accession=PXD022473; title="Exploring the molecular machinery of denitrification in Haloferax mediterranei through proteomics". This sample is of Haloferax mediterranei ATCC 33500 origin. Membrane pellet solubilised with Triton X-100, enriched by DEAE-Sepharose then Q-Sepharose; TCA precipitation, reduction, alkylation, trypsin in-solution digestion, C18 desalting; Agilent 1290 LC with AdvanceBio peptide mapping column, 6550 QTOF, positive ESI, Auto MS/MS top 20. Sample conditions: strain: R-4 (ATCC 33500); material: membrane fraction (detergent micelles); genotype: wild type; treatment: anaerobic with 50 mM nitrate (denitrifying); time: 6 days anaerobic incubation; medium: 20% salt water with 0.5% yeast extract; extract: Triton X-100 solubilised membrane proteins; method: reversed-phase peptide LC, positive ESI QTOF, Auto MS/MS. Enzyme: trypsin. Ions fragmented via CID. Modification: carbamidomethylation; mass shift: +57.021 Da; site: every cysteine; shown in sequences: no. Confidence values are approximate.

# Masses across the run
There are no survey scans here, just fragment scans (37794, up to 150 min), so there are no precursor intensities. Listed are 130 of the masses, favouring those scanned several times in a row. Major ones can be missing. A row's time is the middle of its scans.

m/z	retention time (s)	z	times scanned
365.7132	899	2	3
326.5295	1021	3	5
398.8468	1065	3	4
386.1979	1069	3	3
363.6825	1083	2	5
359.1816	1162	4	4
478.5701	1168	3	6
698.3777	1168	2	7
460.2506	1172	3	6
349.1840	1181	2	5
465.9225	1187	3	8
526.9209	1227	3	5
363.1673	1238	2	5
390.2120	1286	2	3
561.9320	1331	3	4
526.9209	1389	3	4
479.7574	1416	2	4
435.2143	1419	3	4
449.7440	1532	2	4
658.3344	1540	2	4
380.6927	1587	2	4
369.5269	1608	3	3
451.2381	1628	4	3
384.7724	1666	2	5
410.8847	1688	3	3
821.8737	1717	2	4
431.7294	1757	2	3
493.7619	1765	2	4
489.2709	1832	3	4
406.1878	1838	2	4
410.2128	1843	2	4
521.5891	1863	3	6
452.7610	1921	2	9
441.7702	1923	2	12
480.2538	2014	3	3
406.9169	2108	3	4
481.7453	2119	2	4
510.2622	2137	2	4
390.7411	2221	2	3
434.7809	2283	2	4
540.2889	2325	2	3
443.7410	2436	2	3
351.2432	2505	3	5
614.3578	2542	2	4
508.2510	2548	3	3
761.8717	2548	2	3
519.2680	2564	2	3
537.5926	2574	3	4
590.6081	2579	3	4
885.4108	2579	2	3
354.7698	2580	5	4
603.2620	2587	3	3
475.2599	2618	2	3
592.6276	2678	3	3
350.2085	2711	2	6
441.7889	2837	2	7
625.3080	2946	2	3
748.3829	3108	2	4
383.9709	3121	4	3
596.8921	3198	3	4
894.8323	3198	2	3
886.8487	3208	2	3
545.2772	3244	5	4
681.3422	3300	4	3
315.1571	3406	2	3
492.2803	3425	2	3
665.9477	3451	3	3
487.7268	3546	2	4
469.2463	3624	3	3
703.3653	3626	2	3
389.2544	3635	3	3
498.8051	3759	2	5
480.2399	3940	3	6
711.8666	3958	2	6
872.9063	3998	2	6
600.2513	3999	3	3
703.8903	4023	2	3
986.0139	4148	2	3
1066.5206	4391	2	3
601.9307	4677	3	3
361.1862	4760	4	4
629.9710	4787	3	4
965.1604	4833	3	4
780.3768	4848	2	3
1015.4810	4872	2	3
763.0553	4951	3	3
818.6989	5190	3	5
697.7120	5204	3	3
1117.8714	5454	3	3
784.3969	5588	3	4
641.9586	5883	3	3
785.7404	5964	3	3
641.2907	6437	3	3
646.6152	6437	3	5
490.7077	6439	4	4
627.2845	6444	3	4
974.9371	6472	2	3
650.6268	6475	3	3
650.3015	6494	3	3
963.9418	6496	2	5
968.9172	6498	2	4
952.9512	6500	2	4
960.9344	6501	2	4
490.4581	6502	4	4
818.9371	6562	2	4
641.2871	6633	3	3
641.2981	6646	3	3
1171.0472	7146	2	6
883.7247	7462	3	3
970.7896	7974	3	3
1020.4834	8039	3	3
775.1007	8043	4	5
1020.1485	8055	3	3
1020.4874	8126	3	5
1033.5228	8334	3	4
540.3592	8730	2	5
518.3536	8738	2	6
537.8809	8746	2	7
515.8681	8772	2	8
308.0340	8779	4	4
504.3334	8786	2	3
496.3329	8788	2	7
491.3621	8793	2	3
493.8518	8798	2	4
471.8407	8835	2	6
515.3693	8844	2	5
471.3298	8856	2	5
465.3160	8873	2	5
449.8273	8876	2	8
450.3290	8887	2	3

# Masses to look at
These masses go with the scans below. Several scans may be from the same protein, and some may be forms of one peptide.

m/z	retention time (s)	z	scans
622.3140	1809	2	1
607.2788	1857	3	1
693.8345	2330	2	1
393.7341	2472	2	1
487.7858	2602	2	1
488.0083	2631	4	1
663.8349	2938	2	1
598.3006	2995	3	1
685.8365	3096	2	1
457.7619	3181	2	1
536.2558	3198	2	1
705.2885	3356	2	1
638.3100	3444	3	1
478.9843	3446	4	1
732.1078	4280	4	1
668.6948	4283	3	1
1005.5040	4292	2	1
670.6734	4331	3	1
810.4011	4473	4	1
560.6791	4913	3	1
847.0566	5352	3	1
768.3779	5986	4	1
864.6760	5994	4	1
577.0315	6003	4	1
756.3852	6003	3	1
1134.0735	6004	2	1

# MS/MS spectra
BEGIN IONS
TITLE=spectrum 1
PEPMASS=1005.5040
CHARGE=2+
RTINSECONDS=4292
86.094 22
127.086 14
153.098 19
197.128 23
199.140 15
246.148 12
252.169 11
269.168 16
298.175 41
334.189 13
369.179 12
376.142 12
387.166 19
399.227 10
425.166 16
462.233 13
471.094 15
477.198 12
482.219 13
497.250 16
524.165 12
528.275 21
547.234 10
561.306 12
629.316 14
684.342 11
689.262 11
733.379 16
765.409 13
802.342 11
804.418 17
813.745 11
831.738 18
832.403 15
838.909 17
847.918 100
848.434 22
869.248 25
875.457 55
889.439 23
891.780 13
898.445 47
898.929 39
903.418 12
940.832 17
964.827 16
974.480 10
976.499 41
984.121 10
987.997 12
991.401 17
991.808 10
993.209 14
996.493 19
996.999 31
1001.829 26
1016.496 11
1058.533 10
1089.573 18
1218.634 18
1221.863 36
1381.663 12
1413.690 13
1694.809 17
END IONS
Ion assignments: 847.918 (y16 2+) | 875.457 (y9) | 898.445 (y17 2+) | 298.175 (b3-H2O) | 976.499 (y10) | 996.999 (p-NH3 2+) | 889.439 (y17-H2O 2+) | 197.128 (b2-H2O) | 86.094 (immonium L/I) | 528.275 (b5) | 996.493 (p-H2O 2+) | 1218.634 (y12) | 1089.573 (y11) | 804.418 (y8) | 1694.809 (y16) | 838.909 (y16-H2O 2+) | 733.379 (y7) | 629.316 (b6) | 462.233 (y4) | 903.418 (b8-H2O) | 477.198 (int(PDTY)) | 561.306 (y5) | 1016.496 (b9-H2O)
First choice: LTTPDTYELTAATAVESAR
Assignment confidence: 99%
From: Saccharopine dehydrogenase (HFX_6053, I3RAC0)

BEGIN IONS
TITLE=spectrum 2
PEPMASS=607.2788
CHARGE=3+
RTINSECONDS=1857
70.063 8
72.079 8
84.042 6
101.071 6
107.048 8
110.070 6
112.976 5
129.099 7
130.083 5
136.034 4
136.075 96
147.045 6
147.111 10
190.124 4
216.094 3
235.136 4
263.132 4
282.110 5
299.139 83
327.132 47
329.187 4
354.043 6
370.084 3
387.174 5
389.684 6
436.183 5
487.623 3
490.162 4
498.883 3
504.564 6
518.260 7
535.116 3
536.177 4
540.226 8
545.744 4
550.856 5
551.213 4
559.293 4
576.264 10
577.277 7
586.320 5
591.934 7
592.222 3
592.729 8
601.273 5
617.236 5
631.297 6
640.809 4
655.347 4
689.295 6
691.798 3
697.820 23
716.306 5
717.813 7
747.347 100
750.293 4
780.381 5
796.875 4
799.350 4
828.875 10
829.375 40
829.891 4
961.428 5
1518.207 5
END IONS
Ion assignments: 747.347 (y12 2+) | 136.075 (immonium Y) | 299.139 (a2) | 327.132 (b2) | 697.820 (y11 2+) | 147.111 (y1) | 828.875 (y13 2+) | 70.063 (immonium P) | 72.079 (immonium V) | 518.260 (y8 2+) | 101.071 (immonium Q) | 631.297 (y10-H2O 2+) | 689.295 (y11-NH3 2+) | 84.042 (immonium E-H2O) | 601.273 (p-H2O 3+) | 130.083 (y1-NH3)
First choice: YYVDEDRPSYQQEK
Assignment confidence: 90%
From: 2-ketoglutarate ferredoxin oxidoreductase subunit beta (porB, I3R4C0)

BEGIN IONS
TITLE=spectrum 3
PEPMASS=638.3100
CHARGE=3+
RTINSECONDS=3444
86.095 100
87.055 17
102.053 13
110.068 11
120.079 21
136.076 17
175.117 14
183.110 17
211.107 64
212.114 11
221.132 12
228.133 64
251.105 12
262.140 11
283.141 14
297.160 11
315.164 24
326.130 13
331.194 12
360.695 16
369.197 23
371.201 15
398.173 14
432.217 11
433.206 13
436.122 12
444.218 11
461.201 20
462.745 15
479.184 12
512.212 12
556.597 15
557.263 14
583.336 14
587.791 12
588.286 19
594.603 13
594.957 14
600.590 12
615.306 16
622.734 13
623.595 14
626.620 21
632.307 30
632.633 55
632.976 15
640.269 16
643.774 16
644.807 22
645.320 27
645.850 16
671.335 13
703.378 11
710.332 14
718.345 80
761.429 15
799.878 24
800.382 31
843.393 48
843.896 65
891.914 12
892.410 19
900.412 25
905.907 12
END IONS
Ion assignments: 86.095 (immonium L/I) | 718.345 (y12 2+) | 843.896 (y14 2+ M+1) | 228.133 (b2) | 211.107 (b2-NH3) | 632.633 (p-NH3 3+) | 843.393 (y14 2+) | 800.382 (y13 2+ M+1) | 632.307 (p-H2O 3+) | 900.412 (y15 2+) | 315.164 (b3) | 799.878 (y13 2+) | 369.197 (y3) | 644.807 (y11 2+) | 120.079 (immonium F) | 461.201 (b4-NH3) | 892.410 (y15-NH3 2+ M+1) | 136.076 (immonium Y) | 87.055 (immonium N) | 360.695 (y6 2+) | 462.745 (y8 2+) | 583.336 (y5) | 175.117 (y1) | 512.212 (int(NSYF)) | 891.914 (y15-NH3 2+) | 587.791 (y10 2+) | 297.160 (b3-H2O)
First choice: LNSYFNSYGFHTIHGR
Assignment confidence: 99%
From: 2-ketoglutarate ferredoxin oxidoreductase subunit beta (porB, I3R4C0)

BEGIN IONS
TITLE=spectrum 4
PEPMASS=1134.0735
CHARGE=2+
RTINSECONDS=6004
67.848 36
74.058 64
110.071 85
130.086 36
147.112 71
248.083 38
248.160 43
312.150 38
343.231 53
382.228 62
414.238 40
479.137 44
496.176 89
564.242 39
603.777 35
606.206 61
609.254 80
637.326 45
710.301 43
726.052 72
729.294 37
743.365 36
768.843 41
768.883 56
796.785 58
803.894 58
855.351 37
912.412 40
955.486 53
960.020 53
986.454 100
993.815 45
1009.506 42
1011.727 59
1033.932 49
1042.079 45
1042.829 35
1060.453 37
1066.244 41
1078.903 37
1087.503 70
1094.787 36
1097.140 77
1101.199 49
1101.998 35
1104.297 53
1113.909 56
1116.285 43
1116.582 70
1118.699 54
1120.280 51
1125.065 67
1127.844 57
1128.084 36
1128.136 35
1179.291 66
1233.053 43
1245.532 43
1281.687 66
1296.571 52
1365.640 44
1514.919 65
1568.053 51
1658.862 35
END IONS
Ion assignments: 986.454 (b8) | 496.176 (b4) | 110.071 (immonium H) | 609.254 (b5) | 147.112 (y1) | 1125.065 (p-H2O 2+) | 1281.687 (y11) | 343.231 (y3-H2O) | 248.160 (y2) | 710.301 (b6) | 855.351 (b7-H2O) | 130.086 (y1-NH3) | 1658.862 (y14)
First choice: ENHDITYIVFNNEIFGLTK
Assignment confidence: 90%
From: 2-ketoglutarate ferredoxin oxidoreductase subunit beta (porB, I3R4C0)

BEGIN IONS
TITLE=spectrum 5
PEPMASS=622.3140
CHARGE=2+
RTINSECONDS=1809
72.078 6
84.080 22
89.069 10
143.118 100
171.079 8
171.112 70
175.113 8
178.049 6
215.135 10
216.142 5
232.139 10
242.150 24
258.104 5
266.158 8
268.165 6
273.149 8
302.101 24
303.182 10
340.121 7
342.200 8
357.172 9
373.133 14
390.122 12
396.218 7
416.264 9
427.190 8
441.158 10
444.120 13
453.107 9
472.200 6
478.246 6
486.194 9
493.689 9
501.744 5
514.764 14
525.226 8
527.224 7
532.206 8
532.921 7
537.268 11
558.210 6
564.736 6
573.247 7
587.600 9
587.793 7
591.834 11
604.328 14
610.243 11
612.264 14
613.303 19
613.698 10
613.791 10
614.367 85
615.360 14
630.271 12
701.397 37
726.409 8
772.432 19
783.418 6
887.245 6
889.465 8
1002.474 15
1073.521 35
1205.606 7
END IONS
Ion assignments: 143.118 (a2) | 614.367 (y6) | 171.112 (b2) | 701.397 (y7) | 1073.521 (y11) | 242.150 (b3) | 613.303 (p-H2O 2+) | 772.432 (y8) | 1002.474 (y10) | 373.133 (int(ADDA)) | 612.264 (b7-H2O) | 630.271 (b7) | 537.268 (y11 2+) | 232.139 (y2) | 303.182 (y3) | 416.264 (y4) | 357.172 (b4) | 525.226 (b6-H2O) | 342.200 (y7-H2O 2+) | 472.200 (b5) | 72.078 (immonium V) | 501.744 (y10 2+)
First choice: AVADDASPTIAGR
Assignment confidence: 90%
From: Saccharopine dehydrogenase (HFX_6053, I3RAC0)

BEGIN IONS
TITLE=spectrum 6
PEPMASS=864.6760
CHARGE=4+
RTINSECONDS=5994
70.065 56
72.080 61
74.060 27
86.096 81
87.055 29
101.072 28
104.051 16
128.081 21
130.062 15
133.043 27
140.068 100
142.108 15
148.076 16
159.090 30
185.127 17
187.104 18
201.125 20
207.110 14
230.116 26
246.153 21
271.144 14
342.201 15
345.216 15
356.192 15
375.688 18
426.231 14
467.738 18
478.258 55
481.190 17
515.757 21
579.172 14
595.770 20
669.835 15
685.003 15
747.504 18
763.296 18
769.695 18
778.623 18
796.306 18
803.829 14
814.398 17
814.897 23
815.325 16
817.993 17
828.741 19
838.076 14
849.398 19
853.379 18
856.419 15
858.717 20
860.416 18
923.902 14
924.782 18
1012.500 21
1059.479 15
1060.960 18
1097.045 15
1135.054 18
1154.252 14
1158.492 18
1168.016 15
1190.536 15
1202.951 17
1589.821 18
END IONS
Ion assignments: no ion series assigned
First choice: no reliable match

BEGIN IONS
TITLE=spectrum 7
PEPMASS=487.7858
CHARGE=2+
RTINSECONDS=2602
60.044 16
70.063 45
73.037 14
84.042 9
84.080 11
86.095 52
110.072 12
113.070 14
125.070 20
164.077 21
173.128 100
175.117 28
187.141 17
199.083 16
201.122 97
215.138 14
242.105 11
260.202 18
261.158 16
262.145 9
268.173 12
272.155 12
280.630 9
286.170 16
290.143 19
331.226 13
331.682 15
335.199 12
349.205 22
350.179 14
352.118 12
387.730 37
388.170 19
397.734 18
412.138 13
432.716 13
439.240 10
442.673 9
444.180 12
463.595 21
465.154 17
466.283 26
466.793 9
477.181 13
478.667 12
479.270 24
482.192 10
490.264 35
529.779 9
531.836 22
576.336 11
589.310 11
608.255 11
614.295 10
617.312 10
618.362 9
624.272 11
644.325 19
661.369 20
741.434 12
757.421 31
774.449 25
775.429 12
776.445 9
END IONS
Ion assignments: 173.128 (a2) | 201.122 (b2) | 86.095 (immonium L/I) | 387.730 (y6 2+) | 490.264 (y4) | 757.421 (y6-NH3) | 175.117 (y1) | 774.449 (y6) | 479.270 (p-NH3 2+) | 661.369 (y5) | 290.143 (y2) | 644.325 (y5-NH3) | 60.044 (a1)
First choice: SIIK[Carbamyl]SLDR
Assignment confidence: 90%
From: Saccharopine dehydrogenase (HFX_6053, I3RAC0)

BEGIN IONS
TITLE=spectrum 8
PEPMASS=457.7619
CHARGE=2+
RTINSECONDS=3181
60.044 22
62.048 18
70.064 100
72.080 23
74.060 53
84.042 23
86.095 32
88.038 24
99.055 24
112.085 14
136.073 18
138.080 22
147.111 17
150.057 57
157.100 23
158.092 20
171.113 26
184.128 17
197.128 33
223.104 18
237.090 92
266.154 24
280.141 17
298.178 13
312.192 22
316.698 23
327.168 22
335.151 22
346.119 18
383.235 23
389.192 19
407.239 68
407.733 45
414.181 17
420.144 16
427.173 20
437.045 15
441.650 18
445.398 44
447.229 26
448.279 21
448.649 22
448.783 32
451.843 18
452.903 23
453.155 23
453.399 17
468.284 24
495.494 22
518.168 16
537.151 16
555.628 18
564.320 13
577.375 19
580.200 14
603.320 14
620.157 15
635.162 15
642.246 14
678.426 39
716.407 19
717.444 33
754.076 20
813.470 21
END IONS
Ion assignments: 70.064 (immonium P) | 237.090 (y2) | 407.239 (y7 2+) | 150.057 (y1) | 74.060 (a1) | 678.426 (b6) | 86.095 (immonium L/I) | 447.229 (y4) | 171.113 (a2) | 468.284 (b4) | 383.235 (b7 2+) | 312.192 (b3) | 60.044 (immonium S) | 813.470 (y7) | 716.407 (y6) | 603.320 (y5) | 298.178 (int(PLS))
First choice: TPLRPLSM
Assignment confidence: 98%
From: 2-ketoglutarate ferredoxin oxidoreductase subunit beta (porB, I3R4C0)

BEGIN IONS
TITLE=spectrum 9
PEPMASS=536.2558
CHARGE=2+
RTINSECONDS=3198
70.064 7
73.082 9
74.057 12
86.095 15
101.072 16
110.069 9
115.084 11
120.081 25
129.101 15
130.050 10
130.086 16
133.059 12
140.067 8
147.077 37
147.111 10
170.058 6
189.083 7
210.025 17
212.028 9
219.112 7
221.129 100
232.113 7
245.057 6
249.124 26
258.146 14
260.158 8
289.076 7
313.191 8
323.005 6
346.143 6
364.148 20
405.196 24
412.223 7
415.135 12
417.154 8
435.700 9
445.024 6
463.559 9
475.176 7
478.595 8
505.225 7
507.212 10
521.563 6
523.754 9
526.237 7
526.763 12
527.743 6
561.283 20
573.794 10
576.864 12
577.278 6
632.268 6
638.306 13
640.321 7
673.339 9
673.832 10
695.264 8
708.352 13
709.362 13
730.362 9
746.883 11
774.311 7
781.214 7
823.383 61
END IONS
Ion assignments: 221.129 (a2) | 823.383 (y7) | 249.124 (b2) | 120.081 (immonium F) | 405.196 (y3) | 364.148 (b3) | 561.283 (y5) | 130.086 (y1-NH3) | 129.101 (y1-H2O) | 258.146 (y2-H2O) | 708.352 (y6) | 147.111 (y1) | 527.743 (p-NH3 2+) | 346.143 (b3-H2O)
First choice: TFDFGVEEK
Assignment confidence: 99%
From: Saccharopine dehydrogenase (HFX_6053, I3RAC0)

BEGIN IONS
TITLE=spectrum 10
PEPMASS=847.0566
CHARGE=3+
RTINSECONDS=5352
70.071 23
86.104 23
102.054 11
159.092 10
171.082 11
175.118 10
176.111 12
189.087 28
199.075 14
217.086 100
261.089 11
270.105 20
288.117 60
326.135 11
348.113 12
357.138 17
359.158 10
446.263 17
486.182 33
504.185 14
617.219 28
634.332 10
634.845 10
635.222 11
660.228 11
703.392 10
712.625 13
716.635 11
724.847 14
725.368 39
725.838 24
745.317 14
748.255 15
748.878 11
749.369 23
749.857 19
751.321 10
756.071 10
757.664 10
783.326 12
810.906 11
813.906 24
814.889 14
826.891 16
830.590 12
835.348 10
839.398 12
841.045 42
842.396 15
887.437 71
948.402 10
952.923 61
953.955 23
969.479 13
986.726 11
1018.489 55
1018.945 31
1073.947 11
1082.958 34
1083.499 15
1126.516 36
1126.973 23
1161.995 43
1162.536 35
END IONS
Ion assignments: 887.437 (y16 2+) | 288.117 (b3) | 1018.489 (y18 2+) | 841.045 (p-H2O 3+) | 1126.516 (y20 2+) | 486.182 (b5-H2O) | 617.219 (b6-H2O) | 189.087 (a2) | 813.906 (y15 2+) | 749.369 (y14 2+) | 270.105 (b3-H2O) | 357.138 (b4-H2O) | 446.263 (y4) | 748.255 (b7-H2O) | 504.185 (b5) | 102.054 (immonium E) | 635.222 (b6) | 175.118 (y1) | 703.392 (y7) | 634.332 (y12 2+)
First choice: SEASEMMFETENALHEGTVLTGR
Assignment confidence: 90%
From: 2-ketoglutarate ferredoxin oxidoreductase subunit beta (porB, I3R4C0)

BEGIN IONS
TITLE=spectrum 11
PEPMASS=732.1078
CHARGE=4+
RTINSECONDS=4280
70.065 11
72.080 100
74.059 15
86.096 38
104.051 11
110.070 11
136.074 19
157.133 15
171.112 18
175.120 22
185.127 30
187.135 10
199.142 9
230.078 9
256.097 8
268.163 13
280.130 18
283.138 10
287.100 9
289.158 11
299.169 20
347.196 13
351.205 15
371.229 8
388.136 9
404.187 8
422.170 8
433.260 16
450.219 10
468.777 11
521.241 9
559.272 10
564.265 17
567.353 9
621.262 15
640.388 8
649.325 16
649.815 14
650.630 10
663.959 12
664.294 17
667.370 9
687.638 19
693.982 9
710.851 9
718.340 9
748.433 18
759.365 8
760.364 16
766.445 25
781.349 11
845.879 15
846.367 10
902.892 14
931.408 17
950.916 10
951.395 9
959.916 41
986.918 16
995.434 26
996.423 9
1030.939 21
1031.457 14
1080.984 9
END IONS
Ion assignments: 72.080 (immonium V) | 959.916 (y19 2+) | 86.096 (immonium L/I) | 185.127 (b2) | 995.434 (y20 2+) | 766.445 (b8) | 175.120 (y1) | 1030.939 (y21 2+) | 299.169 (b3) | 136.074 (immonium Y) | 687.638 (y21 3+) | 748.433 (b8-H2O) | 171.112 (int(GL)) | 664.294 (y20 3+ M+1) | 564.265 (y10 2+) | 931.408 (y18 2+) | 649.325 (y12 2+) | 986.918 (y20-NH3 2+) | 157.133 (a2) | 621.262 (y18 3+) | 74.059 (immonium T) | 902.892 (y17 2+) | 268.163 (int(PGL)) | 663.959 (y20 3+) | 110.070 (immonium H) | 70.065 (immonium P) | 104.051 (immonium M) | 450.219 (y7 2+) | 283.138 (int(ANP)) | 950.916 (y19-H2O 2+) | 287.100 (int(GGDG)) | 667.370 (b7) | 951.395 (y19-NH3 2+) | 567.353 (int(PGLTVV)) | 199.142 (int(VV)) | 230.078 (int(GGD)) | 371.229 (int(GLTV)) | 759.365 (y14 2+)
First choice: LANPGLTVVAAGGDGDGYGIGGNHFMHTAR
Assignment confidence: 90%
From: 2-ketoglutarate ferredoxin oxidoreductase subunit beta (porB, I3R4C0)

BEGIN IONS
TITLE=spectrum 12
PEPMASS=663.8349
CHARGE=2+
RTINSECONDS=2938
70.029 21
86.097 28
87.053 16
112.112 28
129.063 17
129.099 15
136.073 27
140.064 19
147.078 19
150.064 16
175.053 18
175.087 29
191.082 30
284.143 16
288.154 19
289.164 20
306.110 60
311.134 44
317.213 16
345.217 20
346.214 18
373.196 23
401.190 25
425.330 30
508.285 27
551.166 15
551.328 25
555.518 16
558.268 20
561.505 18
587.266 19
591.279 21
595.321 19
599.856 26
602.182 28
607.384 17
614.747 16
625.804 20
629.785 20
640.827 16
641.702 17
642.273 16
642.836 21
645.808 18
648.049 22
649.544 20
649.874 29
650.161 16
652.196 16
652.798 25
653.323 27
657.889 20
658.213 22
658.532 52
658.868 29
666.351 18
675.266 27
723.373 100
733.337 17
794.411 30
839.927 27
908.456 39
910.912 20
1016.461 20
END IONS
Ion assignments: 723.373 (y7) | 306.110 (b3) | 908.456 (y9) | 191.082 (a2) | 794.411 (y8) | 86.097 (immonium L/I) | 136.073 (immonium Y) | 508.285 (y4) | 401.190 (b4-H2O) | 345.217 (y3) | 595.321 (y5) | 666.351 (y6) | 87.053 (immonium N)
First choice: SMSLNAGASYVAR
Assignment confidence: 90%
From: 2-ketoglutarate ferredoxin oxidoreductase subunit beta (porB, I3R4C0)

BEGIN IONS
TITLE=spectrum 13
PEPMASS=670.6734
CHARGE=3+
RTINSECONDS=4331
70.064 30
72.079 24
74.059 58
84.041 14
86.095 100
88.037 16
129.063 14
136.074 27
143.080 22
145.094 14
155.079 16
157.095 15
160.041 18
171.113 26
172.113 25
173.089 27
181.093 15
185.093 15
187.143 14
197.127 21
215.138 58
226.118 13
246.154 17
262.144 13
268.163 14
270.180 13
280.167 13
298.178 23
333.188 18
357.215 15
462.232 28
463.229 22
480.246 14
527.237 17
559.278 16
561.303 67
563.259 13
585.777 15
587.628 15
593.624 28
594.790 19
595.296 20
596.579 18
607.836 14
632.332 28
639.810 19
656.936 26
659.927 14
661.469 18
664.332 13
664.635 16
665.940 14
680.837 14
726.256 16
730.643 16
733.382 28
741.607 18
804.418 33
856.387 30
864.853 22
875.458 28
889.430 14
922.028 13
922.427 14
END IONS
Same neutral mass as scan 1, in a different charge state. Shared peaks include that scan's y4, y5, y7, y8 and y9.
Ion assignments: 86.095 (immonium L/I) | 561.303 (y5) | 215.138 (b2) | 74.059 (immonium T) | 804.418 (y8) | 70.064 (immonium P) | 462.232 (y4) | 632.332 (y6) | 875.458 (y9) | 733.382 (y7) | 136.074 (immonium Y) | 171.113 (int(AV)) | 72.079 (immonium V) | 298.178 (b3-H2O) | 143.080 (int(AA)) | 197.127 (b2-H2O) | 333.188 (y3) | 246.154 (y2) | 357.215 (int(LTAA)) | 889.430 (y17-H2O 2+) | 187.143 (a2) | 480.246 (y10-NH3 2+)
First choice: LTTPDTYELTAATAVESAR
Assignment confidence: 99%
From: Saccharopine dehydrogenase (HFX_6053, I3RAC0)

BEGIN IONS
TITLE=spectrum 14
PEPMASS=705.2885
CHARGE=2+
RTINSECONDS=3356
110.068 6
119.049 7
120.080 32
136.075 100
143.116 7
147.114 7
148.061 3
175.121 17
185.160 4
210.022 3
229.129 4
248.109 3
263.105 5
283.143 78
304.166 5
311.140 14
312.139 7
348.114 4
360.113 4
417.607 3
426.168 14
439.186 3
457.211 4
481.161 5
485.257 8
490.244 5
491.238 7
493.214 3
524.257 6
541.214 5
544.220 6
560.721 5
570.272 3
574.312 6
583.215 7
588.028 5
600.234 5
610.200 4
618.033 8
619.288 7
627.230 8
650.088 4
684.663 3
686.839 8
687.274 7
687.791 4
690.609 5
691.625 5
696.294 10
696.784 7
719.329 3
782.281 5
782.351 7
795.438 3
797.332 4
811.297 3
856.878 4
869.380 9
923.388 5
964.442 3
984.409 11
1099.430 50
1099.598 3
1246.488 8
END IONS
Ion assignments: 136.075 (immonium Y) | 283.143 (a2) | 1099.430 (y8) | 120.080 (immonium F) | 175.121 (y1) | 311.140 (b2) | 426.168 (b3) | 984.409 (y7) | 696.294 (p-H2O 2+) | 869.380 (y6) | 1246.488 (y9) | 619.288 (y4) | 782.351 (y5) | 696.784 (p-NH3 2+) | 541.214 (y8-H2O 2+) | 263.105 (int(FD)) | 481.161 (int(DDSY)) | 490.244 (y3) | 304.166 (y2)
First choice: YFDDSYEWER
Assignment confidence: 99%
From: 2-ketoglutarate ferredoxin oxidoreductase subunit beta (porB, I3R4C0)

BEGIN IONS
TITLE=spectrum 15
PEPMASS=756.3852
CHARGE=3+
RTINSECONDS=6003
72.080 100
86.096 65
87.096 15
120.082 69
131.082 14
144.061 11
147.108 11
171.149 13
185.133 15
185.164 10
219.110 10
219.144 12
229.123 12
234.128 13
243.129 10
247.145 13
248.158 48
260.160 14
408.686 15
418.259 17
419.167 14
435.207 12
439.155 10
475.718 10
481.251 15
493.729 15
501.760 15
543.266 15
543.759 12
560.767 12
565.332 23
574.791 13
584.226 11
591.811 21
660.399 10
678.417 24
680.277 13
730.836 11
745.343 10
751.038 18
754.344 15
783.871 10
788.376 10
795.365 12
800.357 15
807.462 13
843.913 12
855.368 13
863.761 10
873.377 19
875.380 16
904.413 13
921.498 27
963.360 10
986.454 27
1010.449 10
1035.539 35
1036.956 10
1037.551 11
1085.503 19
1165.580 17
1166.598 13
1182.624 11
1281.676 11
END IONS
The same neutral mass as scan 4, in a different charge state and at about the same time. Recurring here: scan 4's b8, y2 and y11.
Ion assignments: 72.080 (immonium V) | 120.082 (immonium F) | 86.096 (immonium L/I) | 248.158 (y2) | 1035.539 (y9) | 921.498 (y8) | 986.454 (b8) | 678.417 (y6) | 565.332 (y5) | 591.811 (y10 2+) | 873.377 (b7) | 1165.580 (y10-NH3) | 418.259 (y4) | 543.266 (b9 2+) | 493.729 (b8 2+) | 247.145 (int(VF)) | 855.368 (b7-H2O) | 807.462 (y7) | 795.365 (b13 2+) | 1182.624 (y10) | 730.836 (b12 2+) | 1281.676 (y11) | 660.399 (y6-H2O)
First choice: ENHDITYIVFNNEIFGLTK
Assignment confidence: 99%
From: 2-ketoglutarate ferredoxin oxidoreductase subunit beta (porB, I3R4C0)

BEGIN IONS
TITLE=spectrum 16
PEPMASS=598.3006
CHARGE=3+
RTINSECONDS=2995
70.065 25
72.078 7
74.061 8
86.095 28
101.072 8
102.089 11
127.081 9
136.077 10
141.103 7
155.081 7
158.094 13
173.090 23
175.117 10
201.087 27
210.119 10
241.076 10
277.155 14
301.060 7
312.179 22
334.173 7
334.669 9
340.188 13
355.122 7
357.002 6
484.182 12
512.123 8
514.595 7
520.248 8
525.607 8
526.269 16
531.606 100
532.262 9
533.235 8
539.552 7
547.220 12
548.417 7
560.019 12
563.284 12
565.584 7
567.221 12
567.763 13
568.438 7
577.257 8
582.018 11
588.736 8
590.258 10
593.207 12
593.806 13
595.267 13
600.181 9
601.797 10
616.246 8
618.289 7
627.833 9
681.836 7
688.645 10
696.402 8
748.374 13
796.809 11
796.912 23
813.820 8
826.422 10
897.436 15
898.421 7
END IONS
Ion assignments: 531.606 (y14 3+) | 86.095 (immonium L/I) | 201.087 (b2) | 70.065 (immonium P) | 796.912 (y14 2+) | 173.090 (a2) | 312.179 (y2) | 526.269 (y4) | 340.188 (int(EPL)) | 748.374 (y13 2+) | 158.094 (y1-NH3) | 563.284 (y10 2+) | 175.117 (y1) | 74.061 (immonium T) | 101.072 (immonium Q) | 72.078 (immonium V)
First choice: AEPLEQQATELGVDHR
Assignment confidence: 90%
From: Saccharopine dehydrogenase (HFX_6053, I3RAC0)

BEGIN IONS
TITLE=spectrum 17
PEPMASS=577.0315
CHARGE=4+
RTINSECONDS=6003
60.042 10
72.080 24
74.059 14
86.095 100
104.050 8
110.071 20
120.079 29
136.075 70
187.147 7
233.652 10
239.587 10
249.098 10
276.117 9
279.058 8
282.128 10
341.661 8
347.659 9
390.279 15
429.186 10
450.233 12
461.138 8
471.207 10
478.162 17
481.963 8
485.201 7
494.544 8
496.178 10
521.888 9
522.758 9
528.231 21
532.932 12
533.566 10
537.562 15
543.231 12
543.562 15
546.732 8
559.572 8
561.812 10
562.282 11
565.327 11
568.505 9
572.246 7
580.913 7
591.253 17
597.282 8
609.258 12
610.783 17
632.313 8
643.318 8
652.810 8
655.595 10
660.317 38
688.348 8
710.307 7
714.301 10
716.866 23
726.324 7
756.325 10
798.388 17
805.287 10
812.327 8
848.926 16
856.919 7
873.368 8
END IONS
Ion assignments: 86.095 (immonium L/I) | 136.075 (immonium Y) | 660.317 (y11 2+) | 120.079 (immonium F) | 72.080 (immonium V) | 716.866 (y12 2+) | 110.071 (immonium H) | 610.783 (y10 2+) | 478.162 (b4-H2O) | 798.388 (y13 2+) | 591.253 (b5-H2O) | 848.926 (y14 2+) | 74.059 (y1 2+) | 609.258 (b5) | 565.327 (y5) | 496.178 (b4) | 239.587 (b4-H2O 2+) | 873.368 (b7) | 710.307 (b6)
First choice: ENHDITYIVFNNEIFGLTK, carrying a potassium ion in place of a proton (+37.956 Da) at an undetermined site
Assignment confidence: 40%
From: 2-ketoglutarate ferredoxin oxidoreductase subunit beta (porB, I3R4C0), if the peptide is right

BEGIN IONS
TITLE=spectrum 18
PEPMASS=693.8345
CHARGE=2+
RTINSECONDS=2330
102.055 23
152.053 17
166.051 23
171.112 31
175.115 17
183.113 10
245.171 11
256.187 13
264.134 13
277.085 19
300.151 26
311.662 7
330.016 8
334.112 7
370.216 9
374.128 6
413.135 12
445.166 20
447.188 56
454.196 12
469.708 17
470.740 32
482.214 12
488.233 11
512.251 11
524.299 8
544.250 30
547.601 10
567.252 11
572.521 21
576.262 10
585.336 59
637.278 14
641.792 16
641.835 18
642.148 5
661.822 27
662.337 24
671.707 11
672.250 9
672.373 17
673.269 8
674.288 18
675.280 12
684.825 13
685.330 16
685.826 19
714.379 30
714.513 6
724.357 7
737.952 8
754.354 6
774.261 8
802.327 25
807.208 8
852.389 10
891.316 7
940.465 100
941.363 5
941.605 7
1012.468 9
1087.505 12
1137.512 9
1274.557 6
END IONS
Ion assignments: 940.465 (y8) | 585.336 (y5) | 447.188 (b4) | 470.740 (y8 2+) | 171.112 (b2) | 544.250 (b5) | 714.379 (y6) | 300.151 (b3) | 802.327 (b7) | 102.055 (immonium E) | 277.085 (int(EM[Oxidation])) | 685.826 (p-NH3 2+ M+1) | 685.330 (p-NH3 2+) | 637.278 (y11 2+) | 684.825 (p-H2O 2+) | 1087.505 (y9) | 1012.468 (b9)
First choice: IGEM[Oxidation]PEEPLAER
Assignment confidence: 99%
From: 2-ketoglutarate ferredoxin oxidoreductase subunit beta (porB, I3R4C0)

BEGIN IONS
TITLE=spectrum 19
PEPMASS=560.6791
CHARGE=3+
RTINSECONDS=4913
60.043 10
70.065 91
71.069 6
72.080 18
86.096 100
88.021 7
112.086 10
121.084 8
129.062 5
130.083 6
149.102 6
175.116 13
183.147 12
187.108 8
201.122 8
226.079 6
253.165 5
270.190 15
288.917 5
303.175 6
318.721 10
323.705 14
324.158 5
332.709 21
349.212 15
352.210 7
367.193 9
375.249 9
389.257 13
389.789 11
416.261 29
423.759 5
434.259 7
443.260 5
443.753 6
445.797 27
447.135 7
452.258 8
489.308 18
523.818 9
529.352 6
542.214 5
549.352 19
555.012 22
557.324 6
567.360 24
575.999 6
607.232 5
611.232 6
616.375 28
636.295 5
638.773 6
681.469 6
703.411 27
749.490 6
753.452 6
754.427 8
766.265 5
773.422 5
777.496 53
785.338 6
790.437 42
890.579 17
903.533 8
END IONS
Ion assignments: 86.096 (immonium L/I) | 70.065 (immonium P) | 777.496 (b7) | 790.437 (y7) | 416.261 (y3) | 616.375 (y5) | 445.797 (b8 2+) | 703.411 (y6) | 567.360 (b5) | 555.012 (p-NH3 3+) | 332.709 (b6 2+) | 549.352 (b5-H2O) | 489.308 (b9 2+) | 890.579 (b8) | 270.190 (b2) | 323.705 (b6-H2O 2+) | 389.257 (b7 2+) | 175.116 (y1) | 60.043 (immonium S) | 112.086 (immonium R-NH3) | 523.818 (b10-H2O 2+) | 452.258 (y8 2+) | 201.122 (int(LS)) | 903.533 (y8) | 352.210 (y6 2+) | 529.352 (y4) | 753.452 (b14 2+) | 443.753 (y8-NH3 2+) | 303.175 (y2) | 71.069 (immonium P M+1) | 443.260 (y8-H2O 2+) | 253.165 (b2-NH3) | 773.422 (y7-NH3)
First choice: IRPLSPLLSSSLLQR
Assignment confidence: 99%
From: Saccharopine dehydrogenase (HFX_6053, I3RAC0)

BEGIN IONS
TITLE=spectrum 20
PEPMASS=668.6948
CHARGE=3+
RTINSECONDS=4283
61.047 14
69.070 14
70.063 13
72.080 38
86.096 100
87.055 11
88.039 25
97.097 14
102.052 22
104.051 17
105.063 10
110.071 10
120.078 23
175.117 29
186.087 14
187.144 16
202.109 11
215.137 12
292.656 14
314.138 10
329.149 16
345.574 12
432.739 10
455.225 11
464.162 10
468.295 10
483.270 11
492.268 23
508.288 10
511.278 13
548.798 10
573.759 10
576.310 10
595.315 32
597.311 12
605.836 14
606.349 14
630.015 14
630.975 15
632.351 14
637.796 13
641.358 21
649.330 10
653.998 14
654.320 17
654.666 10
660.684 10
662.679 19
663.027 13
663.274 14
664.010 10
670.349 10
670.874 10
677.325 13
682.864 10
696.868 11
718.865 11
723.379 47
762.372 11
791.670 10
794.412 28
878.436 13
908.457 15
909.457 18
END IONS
Against scan 12, the neutral mass is about 677.41 Da heavier. Shared peaks include that scan's y4, y5, y7, y8 and y9.
Ion assignments: 86.096 (immonium L/I) | 723.379 (y7) | 72.080 (immonium V) | 595.315 (y5) | 175.117 (y1) | 794.412 (y8) | 492.268 (b9 2+) | 641.358 (b12 2+) | 662.679 (p-H2O 3+) | 104.051 (immonium M) | 908.457 (y9) | 632.351 (b12-H2O 2+) | 186.087 (int(NA)) | 605.836 (b11 2+) | 70.063 (immonium P) | 663.027 (p-NH3 3+) | 511.278 (y10 2+) | 597.311 (b11-NH3 2+) | 483.270 (b9-H2O 2+) | 87.055 (immonium N) | 696.868 (b14-NH3 2+) | 468.295 (b4) | 649.330 (y6-NH3) | 508.288 (y4)
First choice: TPLRPLSMSLNAGASYVAR
Assignment confidence: 90%
From: 2-ketoglutarate ferredoxin oxidoreductase subunit beta (porB, I3R4C0)

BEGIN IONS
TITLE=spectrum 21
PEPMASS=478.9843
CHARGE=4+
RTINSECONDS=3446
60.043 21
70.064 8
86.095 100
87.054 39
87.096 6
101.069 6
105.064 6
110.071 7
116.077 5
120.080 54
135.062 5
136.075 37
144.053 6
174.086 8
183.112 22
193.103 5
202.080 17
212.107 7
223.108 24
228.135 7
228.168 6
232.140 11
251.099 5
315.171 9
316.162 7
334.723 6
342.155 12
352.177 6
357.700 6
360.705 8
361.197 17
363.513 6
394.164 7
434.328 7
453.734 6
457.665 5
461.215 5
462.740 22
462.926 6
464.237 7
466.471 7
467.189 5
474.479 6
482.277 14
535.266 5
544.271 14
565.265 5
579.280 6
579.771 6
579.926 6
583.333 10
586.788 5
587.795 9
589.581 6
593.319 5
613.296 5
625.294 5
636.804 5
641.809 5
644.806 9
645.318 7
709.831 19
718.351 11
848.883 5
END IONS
The same neutral mass as scan 3, in a different charge state and at about the same time. The peaks in common include scan 3's b2, b3, y5, y6 2+, y8 2+, y10 2+, y11 2+ and y12 2+.
Ion assignments: 86.095 (immonium L/I) | 120.080 (immonium F) | 87.054 (immonium N) | 136.075 (immonium Y) | 462.740 (y8 2+) | 709.831 (y12-NH3 2+) | 202.080 (int(NS)) | 482.277 (y4) | 544.271 (y9 2+) | 342.155 (int(GFH)) | 718.351 (y12 2+) | 232.140 (y2) | 583.333 (y5) | 315.171 (b3) | 644.806 (y11 2+) | 587.795 (y10 2+) | 360.705 (y6 2+) | 174.086 (int(NS-CO)) | 228.135 (b2) | 110.071 (immonium H) | 453.734 (y8-H2O 2+) | 474.479 (p-H2O 4+) | 352.177 (y3-NH3) | 579.280 (y10-NH3 2+) | 535.266 (y9-H2O 2+) | 625.294 (b5)
First choice: LNSYFNSYGFHTIHGR
Assignment confidence: 99%
From: 2-ketoglutarate ferredoxin oxidoreductase subunit beta (porB, I3R4C0)

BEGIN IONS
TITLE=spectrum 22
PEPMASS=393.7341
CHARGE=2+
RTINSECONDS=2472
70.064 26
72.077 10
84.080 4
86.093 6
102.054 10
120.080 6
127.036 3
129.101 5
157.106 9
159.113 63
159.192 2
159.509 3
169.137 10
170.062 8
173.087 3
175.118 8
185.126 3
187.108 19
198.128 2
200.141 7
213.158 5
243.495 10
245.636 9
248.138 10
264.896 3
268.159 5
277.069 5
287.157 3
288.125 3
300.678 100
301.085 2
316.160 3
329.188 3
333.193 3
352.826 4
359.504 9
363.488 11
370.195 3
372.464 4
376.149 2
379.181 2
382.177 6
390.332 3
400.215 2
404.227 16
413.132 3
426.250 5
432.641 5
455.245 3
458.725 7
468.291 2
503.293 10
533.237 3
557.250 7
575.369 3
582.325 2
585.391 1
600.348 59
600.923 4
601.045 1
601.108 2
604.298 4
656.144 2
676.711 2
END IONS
Ion assignments: 300.678 (y5 2+) | 159.113 (a2) | 600.348 (y5) | 70.064 (immonium P) | 187.108 (b2) | 404.227 (y3) | 503.293 (y4) | 129.101 (y1-H2O) | 84.080 (immonium K-NH3) | 333.193 (y2) | 316.160 (y2-NH3)
First choice: SVPVAWK
Assignment confidence: 80%
From: Saccharopine dehydrogenase (HFX_6053, I3RAC0), if the peptide is right

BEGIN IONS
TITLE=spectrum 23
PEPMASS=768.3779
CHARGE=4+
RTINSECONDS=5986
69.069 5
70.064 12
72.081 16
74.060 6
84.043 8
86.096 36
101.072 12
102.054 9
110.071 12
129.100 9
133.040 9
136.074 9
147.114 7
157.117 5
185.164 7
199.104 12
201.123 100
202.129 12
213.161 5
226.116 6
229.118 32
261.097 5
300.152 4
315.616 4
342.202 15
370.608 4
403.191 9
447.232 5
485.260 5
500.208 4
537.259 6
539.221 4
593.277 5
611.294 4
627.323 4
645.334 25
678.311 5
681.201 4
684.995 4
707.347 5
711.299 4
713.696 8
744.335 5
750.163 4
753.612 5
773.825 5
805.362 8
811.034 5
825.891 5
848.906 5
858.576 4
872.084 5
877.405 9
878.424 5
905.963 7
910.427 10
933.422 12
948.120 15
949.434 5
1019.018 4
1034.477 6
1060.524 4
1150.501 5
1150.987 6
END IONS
Ion assignments: 201.123 (a2) | 86.096 (immonium L/I) | 229.118 (b2) | 645.334 (y5) | 72.081 (immonium V) | 342.202 (b3) | 948.120 (y24 3+) | 70.064 (immonium P) | 101.072 (immonium Q) | 933.422 (y7) | 110.071 (immonium H) | 910.427 (y23 3+) | 877.405 (y22 3+) | 403.191 (y6 2+) | 129.100 (y1-H2O) | 102.054 (immonium E) | 805.362 (y6) | 84.043 (immonium E-H2O) | 185.164 (int(IV-CO)) | 147.114 (y1) | 74.060 (y1 2+) | 1034.477 (y8) | 447.232 (y3) | 213.161 (int(IV)) | 1150.501 (y19-NH3 2+) | 1019.018 (b18 2+) | 300.152 (int(VEA)) | 1060.524 (b19-H2O 2+) | 627.323 (y5-H2O)
First choice: DIIVEAIQHDGFSHVDFLTQCPTWNK
Assignment confidence: 90%
From: 2-ketoglutarate ferredoxin oxidoreductase subunit beta (porB, I3R4C0)

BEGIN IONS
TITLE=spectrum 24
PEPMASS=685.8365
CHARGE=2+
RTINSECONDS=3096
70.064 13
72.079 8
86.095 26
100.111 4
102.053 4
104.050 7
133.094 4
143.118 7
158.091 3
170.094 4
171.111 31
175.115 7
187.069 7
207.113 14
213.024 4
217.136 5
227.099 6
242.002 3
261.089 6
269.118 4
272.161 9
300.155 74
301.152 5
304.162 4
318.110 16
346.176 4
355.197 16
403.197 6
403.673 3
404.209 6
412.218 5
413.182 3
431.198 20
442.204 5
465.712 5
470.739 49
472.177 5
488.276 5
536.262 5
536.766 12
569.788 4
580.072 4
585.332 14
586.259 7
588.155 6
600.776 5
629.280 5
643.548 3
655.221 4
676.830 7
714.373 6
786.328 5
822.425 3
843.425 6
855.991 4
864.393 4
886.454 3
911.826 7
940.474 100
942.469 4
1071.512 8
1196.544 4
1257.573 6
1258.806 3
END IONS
Compared with scan 18, this peptide measures about 16.00 Da lighter. Shared peaks include that scan's b2, b3, y5, y6, y8 and y8 2+. Shifted by that mass, divided by the ion's charge: that scan's b4 to 431.198, b7 to 786.328, y9 to 1071.512, y11 2+ to 629.280.
Ion assignments: 940.474 (y8) | 300.155 (b3) | 470.739 (y8 2+) | 171.111 (b2) | 86.095 (immonium L/I) | 431.198 (b4) | 318.110 (int(GEM)) | 585.332 (y5) | 70.064 (immonium P) | 272.161 (a3) | 1071.512 (y9) | 187.069 (int(GE)) | 676.830 (p-H2O 2+) | 143.118 (a2) | 104.050 (immonium M) | 714.373 (y6) | 1257.573 (y11) | 227.099 (int(PE)) | 261.089 (int(EM)) | 843.425 (y7) | 403.197 (a4) | 488.276 (y4) | 600.776 (y10 2+) | 786.328 (b7) | 536.262 (y9 2+) | 629.280 (y11 2+) | 102.053 (immonium E) | 1196.544 (b11) | 304.162 (y2) | 413.182 (b4-H2O) | 158.091 (y1-NH3)
First choice: IGEMPEEPLAER
Assignment confidence: 99%
From: 2-ketoglutarate ferredoxin oxidoreductase subunit beta (porB, I3R4C0)

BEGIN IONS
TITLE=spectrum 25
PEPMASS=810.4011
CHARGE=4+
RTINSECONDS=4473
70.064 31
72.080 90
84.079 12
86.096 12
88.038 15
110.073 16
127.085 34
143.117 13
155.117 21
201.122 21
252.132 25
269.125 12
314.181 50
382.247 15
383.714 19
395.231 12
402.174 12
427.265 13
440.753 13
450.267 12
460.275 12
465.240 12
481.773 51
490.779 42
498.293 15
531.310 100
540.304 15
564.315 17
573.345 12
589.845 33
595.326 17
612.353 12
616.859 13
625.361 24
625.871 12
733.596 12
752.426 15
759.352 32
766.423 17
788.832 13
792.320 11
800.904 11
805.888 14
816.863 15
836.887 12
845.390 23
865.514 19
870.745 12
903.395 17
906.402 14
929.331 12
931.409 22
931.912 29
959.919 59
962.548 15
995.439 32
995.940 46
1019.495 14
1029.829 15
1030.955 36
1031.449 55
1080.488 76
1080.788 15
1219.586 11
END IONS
Ion assignments: 531.310 (b11-H2O 2+) | 72.080 (immonium V) | 1080.488 (y22 2+) | 959.919 (y19 2+) | 1031.449 (y21 2+ M+1) | 481.773 (b10-H2O 2+) | 314.181 (b3) | 995.940 (y20 2+ M+1) | 490.779 (b10 2+) | 1030.955 (y21 2+) | 589.845 (b12 2+) | 995.439 (y20 2+) | 759.352 (y14 2+) | 70.064 (immonium P) | 931.912 (y18 2+ M+1) | 625.361 (b13 2+) | 845.390 (y16 2+) | 931.409 (y18 2+) | 201.122 (int(TV)) | 383.714 (b8 2+) | 766.423 (b8) | 595.326 (b6-NH3) | 110.073 (immonium H) | 88.038 (immonium D) | 816.863 (y15 2+) | 962.548 (b10-H2O) | 540.304 (b11 2+) | 805.888 (p-H2O 4+) | 616.859 (b13-NH3 2+) | 427.265 (b4) | 269.125 (int(NPG)) | 86.096 (immonium L/I) | 612.353 (b6)
First choice: AAK[Carbamyl]LANPGLTVVAAGGDGDGYGIGGNHFMHTAR
Assignment confidence: 30%
Other possibilities: [Carbamyl]-AAKLANPGLTVVAAGGDGDGYGIGGNHFMHTAR, probability 5%
Same sequence; the site is what is uncertain.
From: 2-ketoglutarate ferredoxin oxidoreductase subunit beta (porB, I3R4C0), if the peptide is right

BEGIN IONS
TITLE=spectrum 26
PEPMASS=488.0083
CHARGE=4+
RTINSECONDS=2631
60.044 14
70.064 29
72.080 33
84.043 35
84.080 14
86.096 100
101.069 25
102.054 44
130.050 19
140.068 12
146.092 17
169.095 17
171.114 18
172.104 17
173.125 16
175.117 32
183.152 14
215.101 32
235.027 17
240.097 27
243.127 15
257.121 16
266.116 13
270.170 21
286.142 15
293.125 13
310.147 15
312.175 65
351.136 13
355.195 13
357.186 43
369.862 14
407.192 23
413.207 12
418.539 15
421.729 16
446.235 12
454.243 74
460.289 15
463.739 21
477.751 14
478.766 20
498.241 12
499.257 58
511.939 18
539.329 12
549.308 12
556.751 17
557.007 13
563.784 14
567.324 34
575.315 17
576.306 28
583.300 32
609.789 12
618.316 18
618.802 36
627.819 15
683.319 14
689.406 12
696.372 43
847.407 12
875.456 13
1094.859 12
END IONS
Ion assignments: 86.096 (immonium L/I) | 454.243 (b4) | 312.175 (y2) | 499.257 (y9 2+) | 102.054 (immonium E) | 357.186 (b3) | 696.372 (b6) | 618.802 (b11-NH3 2+) | 84.043 (immonium E-H2O) | 567.324 (b5) | 72.080 (immonium V) | 175.117 (y1) | 215.101 (int(VD)) | 583.300 (y5) | 70.064 (immonium P) | 463.739 (y8 2+) | 618.316 (b11-H2O 2+) | 171.114 (int(LG)) | 418.539 (y11 3+) | 683.319 (y12-NH3 2+) | 549.308 (b5-H2O) | 413.207 (y7 2+) | 539.329 (a5)
First choice: RAEPLEQQATELGVDHR
Assignment confidence: 90%
From: Saccharopine dehydrogenase (HFX_6053, I3RAC0)

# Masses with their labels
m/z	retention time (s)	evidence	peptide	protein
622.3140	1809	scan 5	AVADDASPTIAGR	Saccharopine dehydrogenase (I3RAC0)
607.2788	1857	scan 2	YYVDEDRPSYQQEK	porB
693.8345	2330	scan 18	IGEM[Oxidation]PEEPLAER	porB
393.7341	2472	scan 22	SVPVAWK (uncertain)	Saccharopine dehydrogenase (I3RAC0), if the peptide is right
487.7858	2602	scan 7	SIIK[Carbamyl]SLDR	Saccharopine dehydrogenase (I3RAC0)
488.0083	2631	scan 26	RAEPLEQQATELGVDHR	Saccharopine dehydrogenase (I3RAC0)
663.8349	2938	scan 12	SMSLNAGASYVAR	porB
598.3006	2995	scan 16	AEPLEQQATELGVDHR	Saccharopine dehydrogenase (I3RAC0)
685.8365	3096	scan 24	IGEMPEEPLAER	porB
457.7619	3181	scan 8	TPLRPLSM	porB
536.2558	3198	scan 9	TFDFGVEEK	Saccharopine dehydrogenase (I3RAC0)
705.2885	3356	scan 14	YFDDSYEWER	porB
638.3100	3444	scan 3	LNSYFNSYGFHTIHGR	porB
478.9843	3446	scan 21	LNSYFNSYGFHTIHGR	porB
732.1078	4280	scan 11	LANPGLTVVAAGGDGDGYGIGGNHFMHTAR	porB
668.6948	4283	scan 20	TPLRPLSMSLNAGASYVAR	porB
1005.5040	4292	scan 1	LTTPDTYELTAATAVESAR	Saccharopine dehydrogenase (I3RAC0)
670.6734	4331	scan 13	LTTPDTYELTAATAVESAR	Saccharopine dehydrogenase (I3RAC0)
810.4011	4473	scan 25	AAK[Carbamyl]LANPGLTVVAAGGDGDGYGIGGNHFMHTAR (only a guess)	porB, if the peptide is right
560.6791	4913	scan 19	IRPLSPLLSSSLLQR	Saccharopine dehydrogenase (I3RAC0)
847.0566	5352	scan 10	SEASEMMFETENALHEGTVLTGR	porB
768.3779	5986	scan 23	DIIVEAIQHDGFSHVDFLTQCPTWNK	porB
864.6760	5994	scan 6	no label	-
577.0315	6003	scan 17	ENHDITYIVFNNEIFGLTK with a potassium ion in place of a proton (+37.956 Da) (unlocalised) (only a guess)	porB, if the peptide is right
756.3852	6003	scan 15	ENHDITYIVFNNEIFGLTK	porB
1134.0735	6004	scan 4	ENHDITYIVFNNEIFGLTK	porB

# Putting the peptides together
- Scans 1, 5, 7, 9, 13, 16, 19 and 26: 7 peptides of Saccharopine dehydrogenase (HFX_6053, I3RAC0). These scans cover residues 22-51, 168-175, 196-204, 243-257 and 298-316 of its 353 residues. Scan 22 may belong here too.
- Scans 2, 3, 4, 8, 10, 11, 12, 14, 15, 18, 20, 21, 23 and 24: 11 peptides of 2-ketoglutarate ferredoxin oxidoreductase subunit beta (porB, I3R4C0). These scans cover residues 67-82, 92-140, 163-181, 192-217, 242-278 and 281-302 of its 312 residues. Scans 17 and 25 may belong here too.